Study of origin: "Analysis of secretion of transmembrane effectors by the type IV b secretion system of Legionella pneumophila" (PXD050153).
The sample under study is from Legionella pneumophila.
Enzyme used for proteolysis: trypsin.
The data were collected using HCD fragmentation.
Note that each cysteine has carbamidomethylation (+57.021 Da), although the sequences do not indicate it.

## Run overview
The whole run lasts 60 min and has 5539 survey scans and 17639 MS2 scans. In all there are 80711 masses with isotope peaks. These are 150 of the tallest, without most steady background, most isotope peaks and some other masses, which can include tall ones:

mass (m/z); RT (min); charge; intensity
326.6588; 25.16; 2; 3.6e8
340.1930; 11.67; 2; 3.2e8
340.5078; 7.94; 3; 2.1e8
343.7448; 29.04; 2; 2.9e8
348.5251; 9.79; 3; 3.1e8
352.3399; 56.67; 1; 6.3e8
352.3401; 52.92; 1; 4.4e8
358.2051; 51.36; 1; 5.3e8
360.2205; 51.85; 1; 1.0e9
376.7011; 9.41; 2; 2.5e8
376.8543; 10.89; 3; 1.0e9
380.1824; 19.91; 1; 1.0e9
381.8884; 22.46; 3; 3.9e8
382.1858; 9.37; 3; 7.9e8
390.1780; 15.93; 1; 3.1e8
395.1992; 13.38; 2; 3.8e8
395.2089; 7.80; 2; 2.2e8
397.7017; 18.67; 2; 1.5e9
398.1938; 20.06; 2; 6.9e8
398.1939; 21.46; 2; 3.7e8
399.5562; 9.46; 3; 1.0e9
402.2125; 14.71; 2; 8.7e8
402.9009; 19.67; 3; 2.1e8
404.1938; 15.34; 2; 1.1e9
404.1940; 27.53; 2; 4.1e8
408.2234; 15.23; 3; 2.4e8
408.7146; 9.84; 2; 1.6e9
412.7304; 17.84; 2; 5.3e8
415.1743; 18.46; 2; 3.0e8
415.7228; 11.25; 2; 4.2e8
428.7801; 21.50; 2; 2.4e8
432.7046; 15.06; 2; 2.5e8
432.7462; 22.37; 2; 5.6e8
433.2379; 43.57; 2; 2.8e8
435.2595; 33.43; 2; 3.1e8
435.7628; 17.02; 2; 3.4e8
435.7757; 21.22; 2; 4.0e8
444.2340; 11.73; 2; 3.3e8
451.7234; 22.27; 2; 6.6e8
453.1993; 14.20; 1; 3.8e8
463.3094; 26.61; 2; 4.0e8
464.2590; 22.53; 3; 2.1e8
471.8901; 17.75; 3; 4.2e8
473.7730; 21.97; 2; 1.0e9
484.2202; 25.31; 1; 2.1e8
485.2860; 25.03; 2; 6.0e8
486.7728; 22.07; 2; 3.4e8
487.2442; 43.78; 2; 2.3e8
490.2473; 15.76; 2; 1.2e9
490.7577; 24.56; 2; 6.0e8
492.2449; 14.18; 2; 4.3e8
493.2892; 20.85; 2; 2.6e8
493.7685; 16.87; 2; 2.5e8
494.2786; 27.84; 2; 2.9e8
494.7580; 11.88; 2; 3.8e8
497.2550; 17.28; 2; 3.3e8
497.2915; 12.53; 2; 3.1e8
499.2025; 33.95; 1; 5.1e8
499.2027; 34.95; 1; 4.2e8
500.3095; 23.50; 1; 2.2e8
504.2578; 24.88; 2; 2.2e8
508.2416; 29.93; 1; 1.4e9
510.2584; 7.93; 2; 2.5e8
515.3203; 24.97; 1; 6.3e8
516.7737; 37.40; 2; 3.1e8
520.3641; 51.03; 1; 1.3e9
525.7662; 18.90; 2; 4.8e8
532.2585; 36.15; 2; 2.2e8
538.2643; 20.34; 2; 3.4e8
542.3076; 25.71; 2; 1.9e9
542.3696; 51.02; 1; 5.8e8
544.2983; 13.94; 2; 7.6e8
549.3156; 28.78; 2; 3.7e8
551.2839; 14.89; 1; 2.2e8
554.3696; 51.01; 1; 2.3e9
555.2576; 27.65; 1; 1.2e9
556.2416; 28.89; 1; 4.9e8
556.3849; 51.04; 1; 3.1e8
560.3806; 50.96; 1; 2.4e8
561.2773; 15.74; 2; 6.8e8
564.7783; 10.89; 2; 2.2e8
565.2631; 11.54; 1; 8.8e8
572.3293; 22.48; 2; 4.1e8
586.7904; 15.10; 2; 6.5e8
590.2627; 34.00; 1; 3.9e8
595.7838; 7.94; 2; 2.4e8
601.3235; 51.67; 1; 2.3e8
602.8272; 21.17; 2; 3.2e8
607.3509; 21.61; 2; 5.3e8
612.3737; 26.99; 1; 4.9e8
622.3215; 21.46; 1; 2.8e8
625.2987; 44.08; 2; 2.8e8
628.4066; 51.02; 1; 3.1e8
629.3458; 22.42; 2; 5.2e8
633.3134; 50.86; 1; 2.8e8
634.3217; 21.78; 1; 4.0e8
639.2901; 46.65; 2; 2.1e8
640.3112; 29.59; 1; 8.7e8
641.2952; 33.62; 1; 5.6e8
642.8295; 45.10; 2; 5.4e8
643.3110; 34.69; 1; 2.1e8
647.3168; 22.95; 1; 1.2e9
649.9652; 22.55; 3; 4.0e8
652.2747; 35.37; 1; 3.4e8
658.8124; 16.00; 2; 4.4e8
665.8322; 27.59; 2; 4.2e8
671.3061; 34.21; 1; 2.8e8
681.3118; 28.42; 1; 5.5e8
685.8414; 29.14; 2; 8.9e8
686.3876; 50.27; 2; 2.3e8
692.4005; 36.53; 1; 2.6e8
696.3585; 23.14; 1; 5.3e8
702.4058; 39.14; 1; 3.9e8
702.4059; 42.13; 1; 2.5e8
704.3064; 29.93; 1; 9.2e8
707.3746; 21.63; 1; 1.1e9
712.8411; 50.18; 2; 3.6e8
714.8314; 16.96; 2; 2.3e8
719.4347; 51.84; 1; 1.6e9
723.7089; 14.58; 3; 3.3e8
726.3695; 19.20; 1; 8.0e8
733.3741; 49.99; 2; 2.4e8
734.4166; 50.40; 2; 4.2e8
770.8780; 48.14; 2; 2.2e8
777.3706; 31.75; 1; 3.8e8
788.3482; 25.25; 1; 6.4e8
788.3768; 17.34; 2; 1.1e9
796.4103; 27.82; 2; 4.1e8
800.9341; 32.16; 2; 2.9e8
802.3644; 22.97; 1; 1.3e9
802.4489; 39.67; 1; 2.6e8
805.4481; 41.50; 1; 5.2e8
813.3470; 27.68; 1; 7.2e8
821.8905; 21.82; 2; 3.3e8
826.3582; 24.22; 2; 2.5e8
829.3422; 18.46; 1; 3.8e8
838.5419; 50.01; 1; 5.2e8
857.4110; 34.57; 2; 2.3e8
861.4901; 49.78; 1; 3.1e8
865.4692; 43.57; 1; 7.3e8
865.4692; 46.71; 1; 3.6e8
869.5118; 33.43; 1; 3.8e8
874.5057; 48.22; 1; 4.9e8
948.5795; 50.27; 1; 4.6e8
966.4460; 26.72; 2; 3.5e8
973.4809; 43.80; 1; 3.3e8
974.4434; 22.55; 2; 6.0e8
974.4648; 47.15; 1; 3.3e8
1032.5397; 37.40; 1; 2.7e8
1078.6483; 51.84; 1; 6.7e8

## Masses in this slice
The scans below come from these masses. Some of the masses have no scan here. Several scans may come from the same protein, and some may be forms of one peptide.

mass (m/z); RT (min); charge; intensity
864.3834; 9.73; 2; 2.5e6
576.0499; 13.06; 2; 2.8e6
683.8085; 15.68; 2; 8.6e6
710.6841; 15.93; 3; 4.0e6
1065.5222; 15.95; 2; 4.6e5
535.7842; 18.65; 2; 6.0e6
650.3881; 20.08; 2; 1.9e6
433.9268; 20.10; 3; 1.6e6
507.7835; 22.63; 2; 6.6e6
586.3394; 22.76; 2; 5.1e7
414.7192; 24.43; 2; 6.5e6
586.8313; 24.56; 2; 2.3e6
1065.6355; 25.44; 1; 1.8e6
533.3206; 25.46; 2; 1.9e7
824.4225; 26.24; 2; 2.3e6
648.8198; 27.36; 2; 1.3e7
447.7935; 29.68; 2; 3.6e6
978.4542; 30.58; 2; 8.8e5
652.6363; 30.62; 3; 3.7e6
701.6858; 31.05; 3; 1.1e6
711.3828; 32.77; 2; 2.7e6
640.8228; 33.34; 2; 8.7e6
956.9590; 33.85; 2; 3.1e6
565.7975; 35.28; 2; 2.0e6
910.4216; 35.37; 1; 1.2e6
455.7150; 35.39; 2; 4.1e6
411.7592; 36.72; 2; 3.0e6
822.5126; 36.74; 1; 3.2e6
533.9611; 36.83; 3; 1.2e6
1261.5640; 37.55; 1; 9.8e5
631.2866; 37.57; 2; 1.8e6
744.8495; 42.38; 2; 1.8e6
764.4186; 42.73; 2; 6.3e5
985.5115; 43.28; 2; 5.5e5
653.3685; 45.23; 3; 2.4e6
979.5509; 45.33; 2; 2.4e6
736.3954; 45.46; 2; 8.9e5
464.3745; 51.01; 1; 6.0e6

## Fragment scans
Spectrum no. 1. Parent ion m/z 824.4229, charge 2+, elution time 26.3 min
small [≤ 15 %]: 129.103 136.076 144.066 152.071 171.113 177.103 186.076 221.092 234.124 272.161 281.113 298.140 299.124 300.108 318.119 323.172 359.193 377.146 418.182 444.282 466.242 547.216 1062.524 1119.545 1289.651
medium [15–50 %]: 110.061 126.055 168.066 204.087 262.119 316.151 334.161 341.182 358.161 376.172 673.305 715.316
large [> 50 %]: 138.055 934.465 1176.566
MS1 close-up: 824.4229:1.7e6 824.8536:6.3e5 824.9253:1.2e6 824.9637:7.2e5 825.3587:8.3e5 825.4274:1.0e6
Ranked matches:
1. IGTSIGGQPELEAGYR (99%)
Peak labels: 136.08 = immonium Y, 171.11 = b2, 272.16 = b3, 341.18 = b4-H2O, 359.19 = b4, 466.24 = y4, 934.47 = y8, 1062.52 = y9, 1119.55 = y10, 1176.57 = y11, 1289.65 = y12

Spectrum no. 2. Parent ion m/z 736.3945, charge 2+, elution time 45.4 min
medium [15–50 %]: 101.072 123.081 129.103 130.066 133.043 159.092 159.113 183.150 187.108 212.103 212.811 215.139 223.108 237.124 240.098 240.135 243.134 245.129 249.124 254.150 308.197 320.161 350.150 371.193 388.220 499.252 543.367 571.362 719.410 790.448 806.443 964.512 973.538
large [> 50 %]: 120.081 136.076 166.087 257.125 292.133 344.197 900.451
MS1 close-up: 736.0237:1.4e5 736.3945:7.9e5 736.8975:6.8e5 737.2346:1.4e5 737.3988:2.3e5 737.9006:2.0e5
Ranked matches:
1. LEQQPPISALGTAF (99%)
Peak labels: 101.07 = immonium Q, 120.08 = immonium F, 166.09 = y1, 215.14 = a2, 237.12 = y2, 243.13 = b2, 308.20 = internal PPI, 320.16 = y3-H2O, 371.19 = b3, 499.25 = b4, 806.44 = b7, 964.51 = b9, 973.54 = y10

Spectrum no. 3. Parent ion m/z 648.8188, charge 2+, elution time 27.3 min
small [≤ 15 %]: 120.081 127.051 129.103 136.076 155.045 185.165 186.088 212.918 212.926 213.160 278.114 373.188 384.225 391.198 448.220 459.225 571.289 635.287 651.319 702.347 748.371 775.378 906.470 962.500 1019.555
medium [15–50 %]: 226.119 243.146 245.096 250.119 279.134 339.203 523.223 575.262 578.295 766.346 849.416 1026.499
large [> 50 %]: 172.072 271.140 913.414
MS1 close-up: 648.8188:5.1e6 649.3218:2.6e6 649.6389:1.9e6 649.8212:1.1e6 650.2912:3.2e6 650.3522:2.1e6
Ranked matches:
1. GNVIFDKPM[+15.9949]PY (99%)
Peak labels: 120.08 = immonium F, 136.08 = immonium Y, 155.05 = b2-NH3, 172.07 = b2, 185.17 = internal VI-CO, 213.16 = internal VI, 243.15 = a3, 245.10 = internal PM[+15.9949], 271.14 = b3, 279.13 = y2, 373.19 = internal KPM[+15.9949], 384.23 = b4, 391.20 = internal FDK, 459.23 = y4-CH4SO, 523.22 = y4, 651.32 = y5, 702.35 = y6-CH4SO, 766.35 = y6, 849.42 = y7-CH4SO, 913.41 = y7, 962.50 = y8-CH4SO, 1026.50 = y8

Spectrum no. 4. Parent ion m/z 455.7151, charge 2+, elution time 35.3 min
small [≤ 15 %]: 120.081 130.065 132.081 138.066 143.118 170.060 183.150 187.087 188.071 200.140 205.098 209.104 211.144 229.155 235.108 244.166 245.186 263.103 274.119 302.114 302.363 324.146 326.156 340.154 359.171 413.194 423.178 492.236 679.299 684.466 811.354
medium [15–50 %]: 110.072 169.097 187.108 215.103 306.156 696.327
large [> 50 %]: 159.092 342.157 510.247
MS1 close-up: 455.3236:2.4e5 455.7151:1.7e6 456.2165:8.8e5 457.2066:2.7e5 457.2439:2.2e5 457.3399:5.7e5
Ranked matches:
1. VDWPAHW (99%)
Peak labels: 110.07 = immonium H, 159.09 = immonium W, 169.10 = internal PA, 187.09 = y1-H2O, 187.11 = a2, 205.10 = y1, 209.10 = internal AH, 215.10 = b2, 274.12 = internal DW-CO, 302.11 = internal DW, 306.16 = internal PAH, 324.15 = y2-H2O, 342.16 = y2, 413.19 = y3, 492.24 = y4-H2O, 510.25 = y4, 696.33 = y5, 811.35 = y6

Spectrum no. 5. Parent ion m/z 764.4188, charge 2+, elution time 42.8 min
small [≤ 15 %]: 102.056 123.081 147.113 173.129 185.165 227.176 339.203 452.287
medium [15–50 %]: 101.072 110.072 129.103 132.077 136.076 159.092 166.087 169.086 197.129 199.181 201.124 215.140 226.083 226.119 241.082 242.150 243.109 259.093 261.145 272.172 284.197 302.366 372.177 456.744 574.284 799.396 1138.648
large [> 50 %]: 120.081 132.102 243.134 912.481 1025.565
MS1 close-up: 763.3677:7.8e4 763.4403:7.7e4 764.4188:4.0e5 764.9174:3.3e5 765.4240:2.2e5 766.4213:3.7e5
Ranked matches: no confident match

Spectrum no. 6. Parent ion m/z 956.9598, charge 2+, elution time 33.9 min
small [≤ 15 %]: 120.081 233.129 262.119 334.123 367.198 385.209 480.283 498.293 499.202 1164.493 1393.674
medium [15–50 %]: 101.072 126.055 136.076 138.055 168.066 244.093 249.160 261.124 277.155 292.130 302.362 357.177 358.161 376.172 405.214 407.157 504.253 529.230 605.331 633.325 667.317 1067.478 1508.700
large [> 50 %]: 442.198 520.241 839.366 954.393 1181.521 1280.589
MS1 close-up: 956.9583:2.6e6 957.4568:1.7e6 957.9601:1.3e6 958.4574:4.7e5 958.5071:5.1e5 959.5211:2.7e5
Ranked matches:
1. LYQDIVNLDGDYTNNR (99%)
Peak labels: 101.07 = immonium Q, 136.08 = immonium Y, 244.09 = internal QD, 249.16 = a2, 277.16 = b2, 292.13 = internal YQ, 357.18 = internal QDI, 405.21 = b3, 407.16 = internal YQD, 504.25 = y4, 520.24 = b4, 605.33 = a5, 633.33 = b5, 667.32 = y5, 839.37 = y7, 954.39 = y8, 1067.48 = y9, 1164.49 = y10-NH3, 1181.52 = y10, 1280.59 = y11, 1393.67 = y12, 1508.70 = y13

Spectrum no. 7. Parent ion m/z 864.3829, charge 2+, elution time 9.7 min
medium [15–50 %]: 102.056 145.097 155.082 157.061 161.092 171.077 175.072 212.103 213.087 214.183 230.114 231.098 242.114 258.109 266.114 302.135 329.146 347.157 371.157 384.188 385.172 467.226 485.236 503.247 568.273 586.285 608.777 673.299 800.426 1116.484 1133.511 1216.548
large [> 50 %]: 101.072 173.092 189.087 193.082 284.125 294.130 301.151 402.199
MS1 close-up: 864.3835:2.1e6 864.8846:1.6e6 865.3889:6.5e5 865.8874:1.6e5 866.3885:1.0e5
Ranked matches:
1. TAQTTTQNSEATEATSS (90%)
Peak labels: 101.07 = immonium Q, 102.06 = immonium E, 145.10 = a2, 155.08 = b2-H2O, 161.09 = internal TS-CO, 171.08 = internal TS-H2O, 173.09 = b2, 175.07 = y2-H2O, 189.09 = internal TS, 193.08 = y2, 212.10 = internal QT-H2O, 213.09 = internal TE-H2O, 230.11 = internal QT, 231.10 = internal TE, 284.13 = b3-NH3, 294.13 = y3, 301.15 = b3, 302.14 = internal EAT, 347.16 = y4-H2O, 384.19 = b4-H2O, 385.17 = b4-NH3, 402.20 = b4, 485.24 = b5-H2O, 503.25 = b5, 586.29 = b6-H2O, 1116.48 = b11-NH3, 1133.51 = b11, 1216.55 = b12-H2O

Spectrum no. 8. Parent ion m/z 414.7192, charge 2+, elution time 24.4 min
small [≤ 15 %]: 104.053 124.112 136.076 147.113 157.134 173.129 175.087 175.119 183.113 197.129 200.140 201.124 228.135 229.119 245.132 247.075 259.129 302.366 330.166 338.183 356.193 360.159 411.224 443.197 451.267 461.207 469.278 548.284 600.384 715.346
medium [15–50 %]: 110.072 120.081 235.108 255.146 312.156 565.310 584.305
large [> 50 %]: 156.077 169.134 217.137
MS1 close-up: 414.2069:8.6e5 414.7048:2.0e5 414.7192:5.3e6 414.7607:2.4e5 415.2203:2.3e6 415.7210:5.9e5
Ranked matches:
1. LMDITVH (99%)
Peak labels: 104.05 = immonium M, 110.07 = immonium H, 156.08 = y1, 173.13 = internal TV-CO, 183.11 = internal TV-H2O, 201.12 = internal TV, 217.14 = a2, 229.12 = internal DI, 245.13 = b2, 247.08 = internal MD, 255.15 = y2, 312.16 = internal DIT-H2O, 330.17 = internal DIT, 338.18 = y3-H2O, 356.19 = y3, 360.16 = b3, 451.27 = y4-H2O, 461.21 = internal MDIT, 469.28 = y4, 584.31 = y5, 715.35 = y6

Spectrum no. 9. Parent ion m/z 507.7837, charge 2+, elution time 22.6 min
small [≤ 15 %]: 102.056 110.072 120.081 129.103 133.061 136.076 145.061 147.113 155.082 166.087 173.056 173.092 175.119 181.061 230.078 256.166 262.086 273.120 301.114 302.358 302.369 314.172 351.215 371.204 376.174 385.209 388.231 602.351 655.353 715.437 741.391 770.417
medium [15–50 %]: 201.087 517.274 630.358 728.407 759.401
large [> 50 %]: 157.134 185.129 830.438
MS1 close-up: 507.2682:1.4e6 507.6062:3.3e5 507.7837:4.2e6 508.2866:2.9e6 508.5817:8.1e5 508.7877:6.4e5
Ranked matches:
1. ALAELENVR (99%)
Peak labels: 102.06 = immonium E, 157.13 = a2, 173.09 = internal AE-CO, 175.12 = y1, 185.13 = b2, 201.09 = internal AE, 256.17 = b3, 314.17 = internal LAE, 371.20 = y3-NH3, 385.21 = b4, 388.23 = y3, 517.27 = y4, 630.36 = y5, 759.40 = y6, 830.44 = y7

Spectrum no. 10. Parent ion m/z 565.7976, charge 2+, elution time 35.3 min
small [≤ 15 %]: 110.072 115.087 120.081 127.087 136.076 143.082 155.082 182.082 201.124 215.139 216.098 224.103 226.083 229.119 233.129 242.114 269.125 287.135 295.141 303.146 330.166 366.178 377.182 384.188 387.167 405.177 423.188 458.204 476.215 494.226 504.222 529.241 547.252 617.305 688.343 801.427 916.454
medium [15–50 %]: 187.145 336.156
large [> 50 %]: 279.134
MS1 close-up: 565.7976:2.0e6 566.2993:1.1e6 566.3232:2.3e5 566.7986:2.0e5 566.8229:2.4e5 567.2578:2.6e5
Ranked matches:
1. TIDIALSNHF (95%)
Peak labels: 110.07 = immonium H, 120.08 = immonium F, 187.15 = a2, 215.14 = b2, 303.15 = y2, 330.17 = b3, 504.22 = y4, 617.31 = y5, 688.34 = y6, 801.43 = y7, 916.45 = y8

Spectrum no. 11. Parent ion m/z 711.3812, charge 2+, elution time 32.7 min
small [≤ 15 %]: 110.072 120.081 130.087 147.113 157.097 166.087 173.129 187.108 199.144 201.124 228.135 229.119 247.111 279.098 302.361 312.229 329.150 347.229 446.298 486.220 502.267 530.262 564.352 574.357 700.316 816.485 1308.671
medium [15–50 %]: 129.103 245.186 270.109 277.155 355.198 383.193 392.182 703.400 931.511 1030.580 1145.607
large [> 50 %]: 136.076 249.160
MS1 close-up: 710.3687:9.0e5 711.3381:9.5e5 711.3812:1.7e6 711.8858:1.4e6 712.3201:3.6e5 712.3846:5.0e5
Ranked matches:
1. IYDVDLEQVTVK (99%)
Peak labels: 129.10 = y1-H2O, 130.09 = y1-NH3, 136.08 = immonium Y, 147.11 = y1, 173.13 = internal VT-CO, 201.12 = internal VT, 228.14 = internal QV, 229.12 = internal DL, 249.16 = a2, 277.16 = b2, 279.10 = internal YD, 347.23 = y3, 392.18 = b3, 446.30 = y4, 486.22 = internal DLEQ, 574.36 = y5, 703.40 = y6, 816.49 = y7, 931.51 = y8, 1030.58 = y9, 1145.61 = y10, 1308.67 = y11

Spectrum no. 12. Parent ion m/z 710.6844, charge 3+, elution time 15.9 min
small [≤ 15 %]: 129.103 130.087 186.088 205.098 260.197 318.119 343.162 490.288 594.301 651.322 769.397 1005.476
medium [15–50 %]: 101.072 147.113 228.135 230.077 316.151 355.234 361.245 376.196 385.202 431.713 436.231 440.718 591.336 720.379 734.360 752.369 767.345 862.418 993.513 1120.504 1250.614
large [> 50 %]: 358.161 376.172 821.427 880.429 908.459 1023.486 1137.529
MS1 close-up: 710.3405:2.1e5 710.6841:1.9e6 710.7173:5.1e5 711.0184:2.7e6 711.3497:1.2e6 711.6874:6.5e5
Ranked matches:
1. INAHGTGTQLNDSTETETIK (99%)
Peak labels: 101.07 = immonium Q, 129.10 = y1-H2O, 130.09 = y1-NH3, 147.11 = y1, 186.09 = internal NA, 228.14 = b2, 230.08 = internal ND, 260.20 = y2, 343.16 = internal LND, 361.25 = y3, 431.71 = b9-H2O^2, 436.23 = b4, 440.72 = b9^2, 490.29 = y4, 591.34 = y5, 594.30 = b6, 651.32 = b7, 720.38 = y6, 734.36 = b8-H2O, 752.37 = b8, 821.43 = y7, 862.42 = b9-H2O, 880.43 = b9, 908.46 = y8, 993.51 = b10, 1005.48 = y9-H2O, 1023.49 = y9, 1120.50 = y10-NH3, 1137.53 = y10, 1250.61 = y11

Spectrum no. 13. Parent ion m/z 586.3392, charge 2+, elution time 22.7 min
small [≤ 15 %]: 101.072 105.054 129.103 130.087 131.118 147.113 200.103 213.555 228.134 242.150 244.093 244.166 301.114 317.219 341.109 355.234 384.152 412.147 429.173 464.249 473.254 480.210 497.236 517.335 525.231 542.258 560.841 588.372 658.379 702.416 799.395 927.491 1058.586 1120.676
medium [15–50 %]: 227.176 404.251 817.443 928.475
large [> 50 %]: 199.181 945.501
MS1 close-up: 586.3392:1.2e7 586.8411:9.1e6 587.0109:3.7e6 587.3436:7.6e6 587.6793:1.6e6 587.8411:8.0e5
Ranked matches:
1. IIQDNAISGLK (99%)
Peak labels: 101.07 = immonium Q, 129.10 = y1-H2O, 130.09 = y1-NH3, 147.11 = y1, 199.18 = a2, 227.18 = b2, 242.15 = internal IQ, 244.09 = internal QD, 301.11 = internal DNA, 317.22 = y3, 355.23 = b3, 404.25 = y4, 429.17 = internal QDNA, 464.25 = y9-H2O^2, 473.25 = y9^2, 517.34 = y5, 588.37 = y6, 702.42 = y7, 817.44 = y8, 927.49 = y9-H2O, 928.48 = y9-NH3, 945.50 = y9, 1058.59 = y10

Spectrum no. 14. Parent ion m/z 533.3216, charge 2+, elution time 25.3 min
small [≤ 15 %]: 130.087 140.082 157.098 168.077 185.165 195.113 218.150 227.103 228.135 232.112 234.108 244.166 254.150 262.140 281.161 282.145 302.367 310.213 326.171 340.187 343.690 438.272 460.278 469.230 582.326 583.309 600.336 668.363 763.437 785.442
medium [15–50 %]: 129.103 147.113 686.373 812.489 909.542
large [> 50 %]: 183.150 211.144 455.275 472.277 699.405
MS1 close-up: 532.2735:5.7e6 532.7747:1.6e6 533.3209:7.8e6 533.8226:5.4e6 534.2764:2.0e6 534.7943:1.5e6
Ranked matches:
1. GVPIVQPLDK (99%)
Peak labels: 129.10 = a2, 130.09 = y1-NH3, 147.11 = y1, 157.10 = b2, 183.15 = internal PI-CO, 211.14 = internal PI, 228.14 = internal VQ, 254.15 = b3, 262.14 = y2, 310.21 = internal VPI, 326.17 = internal PLD, 438.27 = internal PIVQ, 455.28 = y8^2, 472.28 = y4, 582.33 = y5-H2O, 583.31 = y5-NH3, 600.34 = y5, 699.41 = y6, 812.49 = y7, 909.54 = y8

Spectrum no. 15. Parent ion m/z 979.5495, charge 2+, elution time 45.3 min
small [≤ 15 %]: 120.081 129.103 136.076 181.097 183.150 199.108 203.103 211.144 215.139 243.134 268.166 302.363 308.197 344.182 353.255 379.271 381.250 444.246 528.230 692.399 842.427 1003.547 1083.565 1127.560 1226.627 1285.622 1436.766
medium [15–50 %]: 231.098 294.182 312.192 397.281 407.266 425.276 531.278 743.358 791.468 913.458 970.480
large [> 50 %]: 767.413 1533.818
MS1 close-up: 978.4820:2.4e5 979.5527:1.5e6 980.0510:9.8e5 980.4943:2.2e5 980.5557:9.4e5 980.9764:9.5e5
Ranked matches:
1. IPTIPPIVGEVVPDSPAEK (99%)
Peak labels: 129.10 = y1-H2O, 181.10 = internal PT-H2O, 183.15 = a2, 199.11 = internal PT, 211.14 = b2, 215.14 = internal TI, 294.18 = b3-H2O, 308.20 = internal IPP, 312.19 = b3, 397.28 = a4, 407.27 = b4-H2O, 425.28 = b4, 444.25 = y4, 531.28 = y5, 743.36 = y7, 767.41 = y15^2, 842.43 = y8, 1127.56 = y11, 1226.63 = y12, 1436.77 = y14, 1533.82 = y15

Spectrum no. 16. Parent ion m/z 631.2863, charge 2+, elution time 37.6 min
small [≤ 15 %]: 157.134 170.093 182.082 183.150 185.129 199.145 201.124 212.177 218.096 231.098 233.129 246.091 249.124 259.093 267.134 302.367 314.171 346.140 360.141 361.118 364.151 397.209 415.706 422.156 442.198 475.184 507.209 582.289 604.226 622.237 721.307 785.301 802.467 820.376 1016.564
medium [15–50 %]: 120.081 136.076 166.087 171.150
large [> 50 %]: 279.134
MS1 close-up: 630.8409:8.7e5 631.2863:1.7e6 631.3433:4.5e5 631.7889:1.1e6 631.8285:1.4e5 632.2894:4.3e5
Ranked matches:
1. VVDFTEEYPY (99%)
Peak labels: 120.08 = immonium F, 136.08 = immonium Y, 171.15 = a2, 182.08 = y1, 199.15 = b2, 231.10 = internal TE, 249.12 = internal FT, 259.09 = internal EE, 279.13 = y2, 314.17 = b3, 346.14 = internal DFT-H2O, 360.14 = internal TEE, 364.15 = internal DFT, 422.16 = internal EEY, 442.20 = y3, 507.21 = internal FTEE, 820.38 = b7

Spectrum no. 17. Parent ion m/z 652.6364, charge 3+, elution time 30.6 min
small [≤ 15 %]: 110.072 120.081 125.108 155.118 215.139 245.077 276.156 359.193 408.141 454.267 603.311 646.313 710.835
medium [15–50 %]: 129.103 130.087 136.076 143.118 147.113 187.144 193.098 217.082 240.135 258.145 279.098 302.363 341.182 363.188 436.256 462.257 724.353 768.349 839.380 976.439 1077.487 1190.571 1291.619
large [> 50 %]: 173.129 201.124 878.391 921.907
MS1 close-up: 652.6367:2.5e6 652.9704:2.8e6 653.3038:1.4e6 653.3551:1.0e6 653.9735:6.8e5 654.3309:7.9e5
Ranked matches:
1. LSGYDETLTHDFDVSEK (99%)
Peak labels: 110.07 = immonium H, 120.08 = immonium F, 129.10 = y1-H2O, 130.09 = y1-NH3, 136.08 = immonium Y, 147.11 = y1, 173.13 = a2, 187.14 = internal TL-CO, 201.12 = b2, 215.14 = internal TL, 217.08 = internal SE, 240.14 = b3-H2O, 245.08 = internal DE, 258.15 = b3, 276.16 = y2, 279.10 = internal YD, 363.19 = y3, 408.14 = internal YDE, 462.26 = y4, 646.31 = y11^2, 710.84 = y12^2, 724.35 = y6, 768.35 = y13^2, 839.38 = y7, 878.39 = y15^2, 921.91 = y16^2, 976.44 = y8, 1077.49 = y9, 1190.57 = y10, 1291.62 = y11

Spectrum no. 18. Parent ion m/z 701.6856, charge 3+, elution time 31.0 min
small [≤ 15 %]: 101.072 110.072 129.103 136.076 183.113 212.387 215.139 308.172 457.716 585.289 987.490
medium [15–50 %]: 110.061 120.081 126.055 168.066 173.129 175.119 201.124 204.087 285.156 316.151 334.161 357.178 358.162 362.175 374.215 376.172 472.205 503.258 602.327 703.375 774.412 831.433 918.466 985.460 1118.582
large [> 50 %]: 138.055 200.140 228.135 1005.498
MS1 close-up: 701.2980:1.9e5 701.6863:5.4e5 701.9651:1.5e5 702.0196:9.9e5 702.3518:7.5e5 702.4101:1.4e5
Ranked matches:
1. NIEDLSNQALSSGATVEQAR (99%)
Peak labels: 101.07 = immonium Q, 173.13 = internal LS-CO, 175.12 = y1, 183.11 = internal LS-H2O, 200.14 = a2, 201.12 = internal LS, 228.14 = b2, 316.15 = internal DLS, 357.18 = b3, 358.16 = internal IED, 374.22 = y3, 472.21 = b4, 503.26 = y4, 585.29 = b5, 602.33 = y5, 703.38 = y6, 774.41 = y7, 831.43 = y8, 918.47 = y9, 985.46 = b9, 987.49 = y10-H2O, 1005.50 = y10, 1118.58 = y11

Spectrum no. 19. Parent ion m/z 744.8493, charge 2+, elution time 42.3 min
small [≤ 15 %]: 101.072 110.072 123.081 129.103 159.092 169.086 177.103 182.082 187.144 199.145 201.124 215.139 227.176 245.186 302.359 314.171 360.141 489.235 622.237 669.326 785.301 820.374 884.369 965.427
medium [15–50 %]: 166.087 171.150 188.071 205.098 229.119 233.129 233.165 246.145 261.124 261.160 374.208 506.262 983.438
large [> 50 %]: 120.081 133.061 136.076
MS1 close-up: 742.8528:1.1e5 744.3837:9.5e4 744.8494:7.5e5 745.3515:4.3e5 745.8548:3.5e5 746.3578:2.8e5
Against scan 16, this peptide measures about 227.13 Da heavier. Shared peaks include scan 16's b2, b3 and b7. Shifted by that mass: scan 16's y2 to 506.26 (y4 here), y3 to 669.33 (y5 here).
Ranked matches:
1. VVDFTEEYPYLN (99%)
Peak labels: 120.08 = immonium F, 133.06 = y1, 136.08 = immonium Y, 171.15 = a2, 199.15 = b2, 229.12 = y2-NH3, 233.13 = internal YP-CO, 246.15 = y2, 261.12 = internal YP, 314.17 = b3, 360.14 = internal TEE, 374.21 = internal PYL, 489.24 = y4-NH3, 506.26 = y4, 669.33 = y5, 820.37 = b7, 965.43 = b8-H2O, 983.44 = b8

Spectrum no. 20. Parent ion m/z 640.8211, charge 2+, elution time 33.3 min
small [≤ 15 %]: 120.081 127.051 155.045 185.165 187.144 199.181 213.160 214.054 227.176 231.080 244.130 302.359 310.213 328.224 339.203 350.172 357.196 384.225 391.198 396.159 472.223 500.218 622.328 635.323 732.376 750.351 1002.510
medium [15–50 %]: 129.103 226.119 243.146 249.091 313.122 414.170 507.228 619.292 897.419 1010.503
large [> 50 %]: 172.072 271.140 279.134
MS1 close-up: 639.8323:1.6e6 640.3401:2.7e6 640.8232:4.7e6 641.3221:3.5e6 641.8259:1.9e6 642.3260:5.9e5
Against scan 3, this peptide measures about 16.00 Da lighter. Recurring here: that scan's b2, b3, b4 and y2. Shifted by that mass: that scan's y4 to 507.23, y5 to 635.32, y6 to 750.35, y7 to 897.42, y8 to 1010.50.
Ranked matches:
1. GNVIFDKPMPY (99%)
Peak labels: 120.08 = immonium F, 155.05 = b2-NH3, 172.07 = b2, 185.17 = internal VI-CO, 213.16 = internal VI, 243.15 = a3, 244.13 = internal DK, 271.14 = b3, 279.13 = y2, 357.20 = internal KPM, 384.23 = b4, 391.20 = internal FDK, 472.22 = internal DKPM, 507.23 = y4, 635.32 = y5, 750.35 = y6, 897.42 = y7, 1002.51 = b9, 1010.50 = y8

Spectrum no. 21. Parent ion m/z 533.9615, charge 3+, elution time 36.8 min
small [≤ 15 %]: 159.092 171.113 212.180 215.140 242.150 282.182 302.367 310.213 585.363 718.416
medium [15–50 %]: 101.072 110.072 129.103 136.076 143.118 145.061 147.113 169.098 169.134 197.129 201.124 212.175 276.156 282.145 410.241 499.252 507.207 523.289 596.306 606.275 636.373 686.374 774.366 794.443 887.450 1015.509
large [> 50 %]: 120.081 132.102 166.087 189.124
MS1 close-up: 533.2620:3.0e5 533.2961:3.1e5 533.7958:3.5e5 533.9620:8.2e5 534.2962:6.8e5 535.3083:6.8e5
Ranked matches:
1. LEQQPPISALGTAFK (90%)
Peak labels: 101.07 = immonium Q, 120.08 = immonium F, 129.10 = y1-H2O, 147.11 = y1, 215.14 = a2, 242.15 = internal ALG, 499.25 = b4, 523.29 = y5, 596.31 = b5, 636.37 = y6, 794.44 = y8

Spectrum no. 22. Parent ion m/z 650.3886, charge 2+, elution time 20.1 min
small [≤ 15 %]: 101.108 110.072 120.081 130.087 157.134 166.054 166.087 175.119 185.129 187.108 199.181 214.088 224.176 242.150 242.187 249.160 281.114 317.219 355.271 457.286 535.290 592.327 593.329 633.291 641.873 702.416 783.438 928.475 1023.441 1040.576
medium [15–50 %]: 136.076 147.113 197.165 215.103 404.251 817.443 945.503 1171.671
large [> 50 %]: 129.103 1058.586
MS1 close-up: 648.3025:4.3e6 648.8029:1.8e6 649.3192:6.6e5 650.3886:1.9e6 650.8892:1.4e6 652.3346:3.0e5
Compared with scan 13, this peptide measures about 128.10 Da heavier. Shared peaks include that scan's y1, y3, y4, y7, y8, y9 and y10. Moved by the same mass: that scan's b2 to 355.27 (b3 here).
Ranked matches:
1. KIIQDNAISGLK (99%)
Peak labels: 101.11 = a1, 129.10 = y1-H2O, 130.09 = y1-NH3, 147.11 = y1, 157.13 = internal AI-CO, 185.13 = internal AI, 224.18 = b2-H2O, 242.15 = internal IQ, 242.19 = b2, 317.22 = y3, 355.27 = b3, 404.25 = y4, 641.87 = p-NH3^2, 702.42 = y7, 783.44 = b7, 817.44 = y8, 928.48 = y9-NH3, 945.50 = y9, 1040.58 = b10, 1058.59 = y10, 1171.67 = y11

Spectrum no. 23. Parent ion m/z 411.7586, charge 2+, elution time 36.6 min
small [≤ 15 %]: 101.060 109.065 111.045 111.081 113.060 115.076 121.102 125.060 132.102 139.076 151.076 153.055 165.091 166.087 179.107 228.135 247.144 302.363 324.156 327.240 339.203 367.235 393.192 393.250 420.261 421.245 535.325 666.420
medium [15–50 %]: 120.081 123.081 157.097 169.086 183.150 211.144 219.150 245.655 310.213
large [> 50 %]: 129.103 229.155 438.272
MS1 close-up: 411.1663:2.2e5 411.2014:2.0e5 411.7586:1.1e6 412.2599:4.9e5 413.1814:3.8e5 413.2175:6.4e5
Compared with scan 14, the neutral mass is about 243.13 Da lighter. The peaks in common include scan 14's b2. Shifted by that mass: that scan's y4 to 229.16 (y2 here), y8 to 666.42 (y6 here).
Ranked matches:
1. GVPIVQPL (98%)
Peak labels: 129.10 = a2, 132.10 = y1, 157.10 = b2, 211.14 = y2-H2O, 229.16 = y2, 310.21 = internal VPI, 339.20 = y3-H2O, 367.24 = b4, 438.27 = y4-H2O, 535.33 = internal PIVQP, 666.42 = y6

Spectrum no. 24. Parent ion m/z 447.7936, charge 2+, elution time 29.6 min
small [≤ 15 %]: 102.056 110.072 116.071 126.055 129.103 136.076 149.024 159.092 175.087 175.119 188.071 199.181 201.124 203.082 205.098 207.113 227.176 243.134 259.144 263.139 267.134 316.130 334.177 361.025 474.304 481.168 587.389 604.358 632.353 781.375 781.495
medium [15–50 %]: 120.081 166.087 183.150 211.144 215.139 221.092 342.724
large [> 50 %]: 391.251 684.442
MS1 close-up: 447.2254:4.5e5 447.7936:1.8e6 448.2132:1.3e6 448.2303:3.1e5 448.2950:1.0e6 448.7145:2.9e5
Ranked matches:
1. IPPLSVIR (99%)
Peak labels: 175.12 = y1, 183.15 = a2, 201.12 = internal LS, 211.14 = b2, 342.72 = y6^2, 391.25 = y7^2, 474.30 = y4, 587.39 = y5, 684.44 = y6, 781.50 = y7

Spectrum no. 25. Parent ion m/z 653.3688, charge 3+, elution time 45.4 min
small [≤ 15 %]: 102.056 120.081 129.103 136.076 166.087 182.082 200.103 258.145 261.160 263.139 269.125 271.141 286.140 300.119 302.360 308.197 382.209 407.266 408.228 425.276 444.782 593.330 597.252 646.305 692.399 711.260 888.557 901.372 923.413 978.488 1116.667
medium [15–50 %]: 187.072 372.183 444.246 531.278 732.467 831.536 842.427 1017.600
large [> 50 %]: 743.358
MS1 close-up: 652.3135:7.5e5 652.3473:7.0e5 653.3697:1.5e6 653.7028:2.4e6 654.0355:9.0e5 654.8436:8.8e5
Same neutral mass as scan 15, at another charge and at about the same time. Recurring here: scan 15's b4, y4, y5, y7 and y8.
Ranked matches:
1. IPTIPPIVGEVVPDSPAEK (99%)
Peak labels: 102.06 = immonium E, 129.10 = y1-H2O, 187.07 = internal GE, 258.15 = y2-H2O, 286.14 = internal VGE, 300.12 = internal PDS, 308.20 = internal IPP, 372.18 = y7^2, 407.27 = b4-H2O, 425.28 = b4, 444.25 = y4, 531.28 = y5, 593.33 = internal PPIVGE, 597.25 = internal PDSPAE, 646.31 = y6, 732.47 = b7, 743.36 = y7, 831.54 = b8, 842.43 = y8, 888.56 = b9, 1017.60 = b10, 1116.67 = b11

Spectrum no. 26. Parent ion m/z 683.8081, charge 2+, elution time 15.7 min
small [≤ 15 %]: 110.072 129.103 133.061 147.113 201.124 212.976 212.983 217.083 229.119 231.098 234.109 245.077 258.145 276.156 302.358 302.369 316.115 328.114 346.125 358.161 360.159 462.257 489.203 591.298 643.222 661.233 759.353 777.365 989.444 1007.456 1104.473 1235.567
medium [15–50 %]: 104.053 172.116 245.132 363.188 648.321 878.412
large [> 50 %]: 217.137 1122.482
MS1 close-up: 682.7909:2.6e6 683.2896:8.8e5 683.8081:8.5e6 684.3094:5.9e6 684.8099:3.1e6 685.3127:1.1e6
Ranked matches:
1. MLDETEGEVSEK (99%)
Peak labels: 104.05 = immonium M, 129.10 = y1-H2O, 147.11 = y1, 201.12 = internal LD-CO, 217.08 = internal SE, 217.14 = a2, 229.12 = internal LD, 231.10 = internal ET, 245.08 = internal DE, 245.13 = b2, 258.15 = y2-H2O, 276.16 = y2, 316.12 = internal EGE, 328.11 = internal DET-H2O, 346.13 = internal DET, 358.16 = internal LDE, 360.16 = b3, 363.19 = y3, 462.26 = y4, 489.20 = b4, 591.30 = y5, 648.32 = y6, 759.35 = y7-H2O, 777.37 = y7, 878.41 = y8, 989.44 = y9-H2O, 1007.46 = y9, 1104.47 = y10-H2O, 1122.48 = y10, 1235.57 = y11

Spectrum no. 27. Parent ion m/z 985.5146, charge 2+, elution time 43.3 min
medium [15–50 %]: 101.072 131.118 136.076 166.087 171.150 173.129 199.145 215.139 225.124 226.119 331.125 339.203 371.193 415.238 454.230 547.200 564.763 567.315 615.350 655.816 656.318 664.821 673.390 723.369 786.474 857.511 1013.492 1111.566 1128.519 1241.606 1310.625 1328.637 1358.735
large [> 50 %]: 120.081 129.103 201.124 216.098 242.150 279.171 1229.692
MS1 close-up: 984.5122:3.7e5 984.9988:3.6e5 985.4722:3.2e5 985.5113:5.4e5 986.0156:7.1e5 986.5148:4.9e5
Ranked matches:
1. VVITGM[+15.9949]EITSSIGSGIDKF (60%)
Peak labels: 120.08 = immonium F, 166.09 = y1, 171.15 = a2, 199.15 = b2, 723.37 = y7, 1111.57 = y11

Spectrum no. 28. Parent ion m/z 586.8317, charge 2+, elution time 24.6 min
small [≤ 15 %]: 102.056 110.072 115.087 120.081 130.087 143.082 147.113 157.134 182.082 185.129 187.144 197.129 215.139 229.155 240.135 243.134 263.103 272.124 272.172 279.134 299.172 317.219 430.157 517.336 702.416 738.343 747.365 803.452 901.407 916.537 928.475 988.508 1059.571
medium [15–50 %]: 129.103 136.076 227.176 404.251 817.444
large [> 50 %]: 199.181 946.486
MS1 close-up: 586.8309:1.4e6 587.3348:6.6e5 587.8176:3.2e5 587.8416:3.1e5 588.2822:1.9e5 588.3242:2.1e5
Relative to scan 13, this peptide measures about 0.98 Da heavier. The peaks in common include that scan's b2, y1, y3, y4, y5, y7 and y8. Shifted by that mass: that scan's y9 to 946.49, y10 to 1059.57.
Ranked matches:
1. IIQ[+0.9840]DNAISGLK (99%)
Peak labels: 129.10 = y1-H2O, 130.09 = y1-NH3, 147.11 = y1, 157.13 = internal AI-CO, 185.13 = internal AI, 199.18 = a2, 215.14 = internal IQ[+0.9840]-CO, 227.18 = b2, 243.13 = internal IQ[+0.9840], 299.17 = internal NAI, 317.22 = y3, 404.25 = y4, 430.16 = internal Q[+0.9840]DNA, 517.34 = y5, 702.42 = y7, 817.44 = y8, 928.48 = y9-H2O, 946.49 = y9, 1059.57 = y10

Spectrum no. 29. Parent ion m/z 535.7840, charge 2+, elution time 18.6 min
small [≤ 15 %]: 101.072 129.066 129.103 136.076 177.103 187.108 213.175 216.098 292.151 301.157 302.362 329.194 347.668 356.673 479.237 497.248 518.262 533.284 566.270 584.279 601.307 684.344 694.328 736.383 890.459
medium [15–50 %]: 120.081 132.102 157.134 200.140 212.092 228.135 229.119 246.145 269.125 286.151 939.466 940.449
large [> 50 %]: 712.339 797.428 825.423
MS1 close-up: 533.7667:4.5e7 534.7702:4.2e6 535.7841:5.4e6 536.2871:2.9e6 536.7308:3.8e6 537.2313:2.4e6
Ranked matches:
1. ERPNSQINL (99%)
Peak labels: 101.07 = immonium Q, 132.10 = y1, 216.10 = internal SQ, 228.14 = y2-H2O, 229.12 = y2-NH3, 246.15 = y2, 269.13 = b2-NH3, 286.15 = b2, 347.67 = b6-H2O^2, 356.67 = b6^2, 479.24 = b4-H2O, 497.25 = b4, 566.27 = b5-H2O, 584.28 = b5, 684.34 = a6, 694.33 = b6-H2O, 712.34 = b6, 797.43 = a7, 825.42 = b7, 939.47 = b8

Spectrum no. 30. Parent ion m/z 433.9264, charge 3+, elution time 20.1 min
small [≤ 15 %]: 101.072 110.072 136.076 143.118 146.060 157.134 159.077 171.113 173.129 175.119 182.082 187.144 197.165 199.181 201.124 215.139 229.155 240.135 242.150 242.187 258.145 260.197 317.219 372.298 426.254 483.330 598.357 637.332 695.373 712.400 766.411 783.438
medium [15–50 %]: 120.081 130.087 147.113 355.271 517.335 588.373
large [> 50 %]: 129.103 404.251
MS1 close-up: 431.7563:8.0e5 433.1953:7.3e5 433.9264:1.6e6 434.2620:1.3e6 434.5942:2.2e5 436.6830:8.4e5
Same neutral mass as scan 22, in a different charge state and at about the same time. Shared peaks include scan 22's b2, b3, b7, y1, y3 and y4.
Ranked matches:
1. KIIQDNAISGLK (99%)
Peak labels: 101.07 = immonium Q, 129.10 = y1-H2O, 130.09 = y1-NH3, 143.12 = internal GL-CO, 147.11 = y1, 171.11 = internal GL, 173.13 = internal IS-CO, 201.12 = internal IS, 240.14 = internal ISG-H2O, 242.15 = internal IQ, 242.19 = b2, 258.15 = internal ISG, 260.20 = y2, 317.22 = y3, 355.27 = b3, 404.25 = y4, 483.33 = b4, 517.34 = y5, 588.37 = y6, 598.36 = b5, 695.37 = b6-NH3, 712.40 = b6, 766.41 = b7-NH3, 783.44 = b7

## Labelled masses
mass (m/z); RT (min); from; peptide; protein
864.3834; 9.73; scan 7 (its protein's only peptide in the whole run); TAQTTTQNSEATEATSS; motA (rests on one peptide)
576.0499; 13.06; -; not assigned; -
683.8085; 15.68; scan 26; MLDETEGEVSEK; rseP
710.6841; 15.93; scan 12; INAHGTGTQLNDSTETETIK; Nodulation protein E (A0AAN2UYH0)
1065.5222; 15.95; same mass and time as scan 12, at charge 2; INAHGTGTQLNDSTETETIK; Nodulation protein E (A0AAN2UYH0)
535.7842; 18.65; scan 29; ERPNSQINL; rseP
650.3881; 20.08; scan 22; KIIQDNAISGLK; DUF1189 domain-containing protein (A0AAN5PJ16)
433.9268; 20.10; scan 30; KIIQDNAISGLK; DUF1189 domain-containing protein (A0AAN5PJ16)
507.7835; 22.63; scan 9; ALAELENVR; grpE
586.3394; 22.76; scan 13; IIQDNAISGLK; DUF1189 domain-containing protein (A0AAN5PJ16)
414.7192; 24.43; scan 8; LMDITVH; rseP
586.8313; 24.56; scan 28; IIQ[+0.9840]DNAISGLK; DUF1189 domain-containing protein (A0AAN5PJ16)
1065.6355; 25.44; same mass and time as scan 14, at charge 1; GVPIVQPLDK; DUF1189 domain-containing protein (A0AAN5PJ16)
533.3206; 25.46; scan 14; GVPIVQPLDK; DUF1189 domain-containing protein (A0AAN5PJ16)
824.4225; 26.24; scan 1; IGTSIGGQPELEAGYR; Nodulation protein E (A0AAN2UYH0)
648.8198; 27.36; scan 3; GNVIFDKPM[+15.9949]PY; DUF1189 domain-containing protein (A0AAN5PJ16)
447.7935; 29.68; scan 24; IPPLSVIR; Nodulation protein E (A0AAN2UYH0)
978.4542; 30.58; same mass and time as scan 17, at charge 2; LSGYDETLTHDFDVSEK; lolA
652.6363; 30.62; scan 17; LSGYDETLTHDFDVSEK; lolA
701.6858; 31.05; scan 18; NIEDLSNQALSSGATVEQAR; tsf
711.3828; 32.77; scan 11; IYDVDLEQVTVK; lolA
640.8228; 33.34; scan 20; GNVIFDKPMPY; DUF1189 domain-containing protein (A0AAN5PJ16)
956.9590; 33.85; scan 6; LYQDIVNLDGDYTNNR; dotN
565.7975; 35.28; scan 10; TIDIALSNHF; Nodulation protein E (A0AAN2UYH0)
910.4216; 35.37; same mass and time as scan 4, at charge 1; VDWPAHW; rseP
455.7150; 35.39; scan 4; VDWPAHW; rseP
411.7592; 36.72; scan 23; GVPIVQPL; DUF1189 domain-containing protein (A0AAN5PJ16)
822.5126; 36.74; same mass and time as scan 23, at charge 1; GVPIVQPL; DUF1189 domain-containing protein (A0AAN5PJ16)
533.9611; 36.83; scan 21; LEQQPPISALGTAFK; rseP
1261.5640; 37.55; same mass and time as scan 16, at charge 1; VVDFTEEYPY; DUF1189 domain-containing protein (A0AAN5PJ16)
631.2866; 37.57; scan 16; VVDFTEEYPY; DUF1189 domain-containing protein (A0AAN5PJ16)
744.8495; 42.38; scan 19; VVDFTEEYPYLN; DUF1189 domain-containing protein (A0AAN5PJ16)
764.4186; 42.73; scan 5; not assigned; -
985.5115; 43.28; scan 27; VVITGM[+15.9949]EITSSIGSGIDKF (uncertain); Nodulation protein E (A0AAN2UYH0), if the peptide is right
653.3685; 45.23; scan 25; IPTIPPIVGEVVPDSPAEK; rseP
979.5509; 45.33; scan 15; IPTIPPIVGEVVPDSPAEK; rseP
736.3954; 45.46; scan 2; LEQQPPISALGTAF; rseP
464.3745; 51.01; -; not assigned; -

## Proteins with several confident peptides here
- Scans 1, 10, 12 and 24: 4 peptides of Nodulation protein E (JBJ86_11725, A0AAN2UYH0). These scans cover residues 102-117, 127-134, 296-315 and 384-393 of its 409 residues. Scan 27 may belong here too.
- Scans 2, 4, 8, 15, 21, 25, 26 and 29: 7 peptides of Zinc metalloprotease (rseP, A0AAN5PJN1). These scans cover residues 94-105, 242-260, 289-297, 305-311, 332-338 and 341-355 of its 475 residues.
- Scans 3, 13, 14, 16, 19, 20, 22, 23, 28 and 30: 7 peptides of DUF1189 domain-containing protein (JBJ86_13235, A0AAN5PJ16). These scans cover residues 103-113, 132-143, 171-180 and 190-201 of its 305 residues.
- Scans 11 and 17: 2 peptides of Outer-membrane lipoprotein carrier protein (lolA, Q5X4E7). These scans cover residues 86-97 and 111-127 of its 202 residues.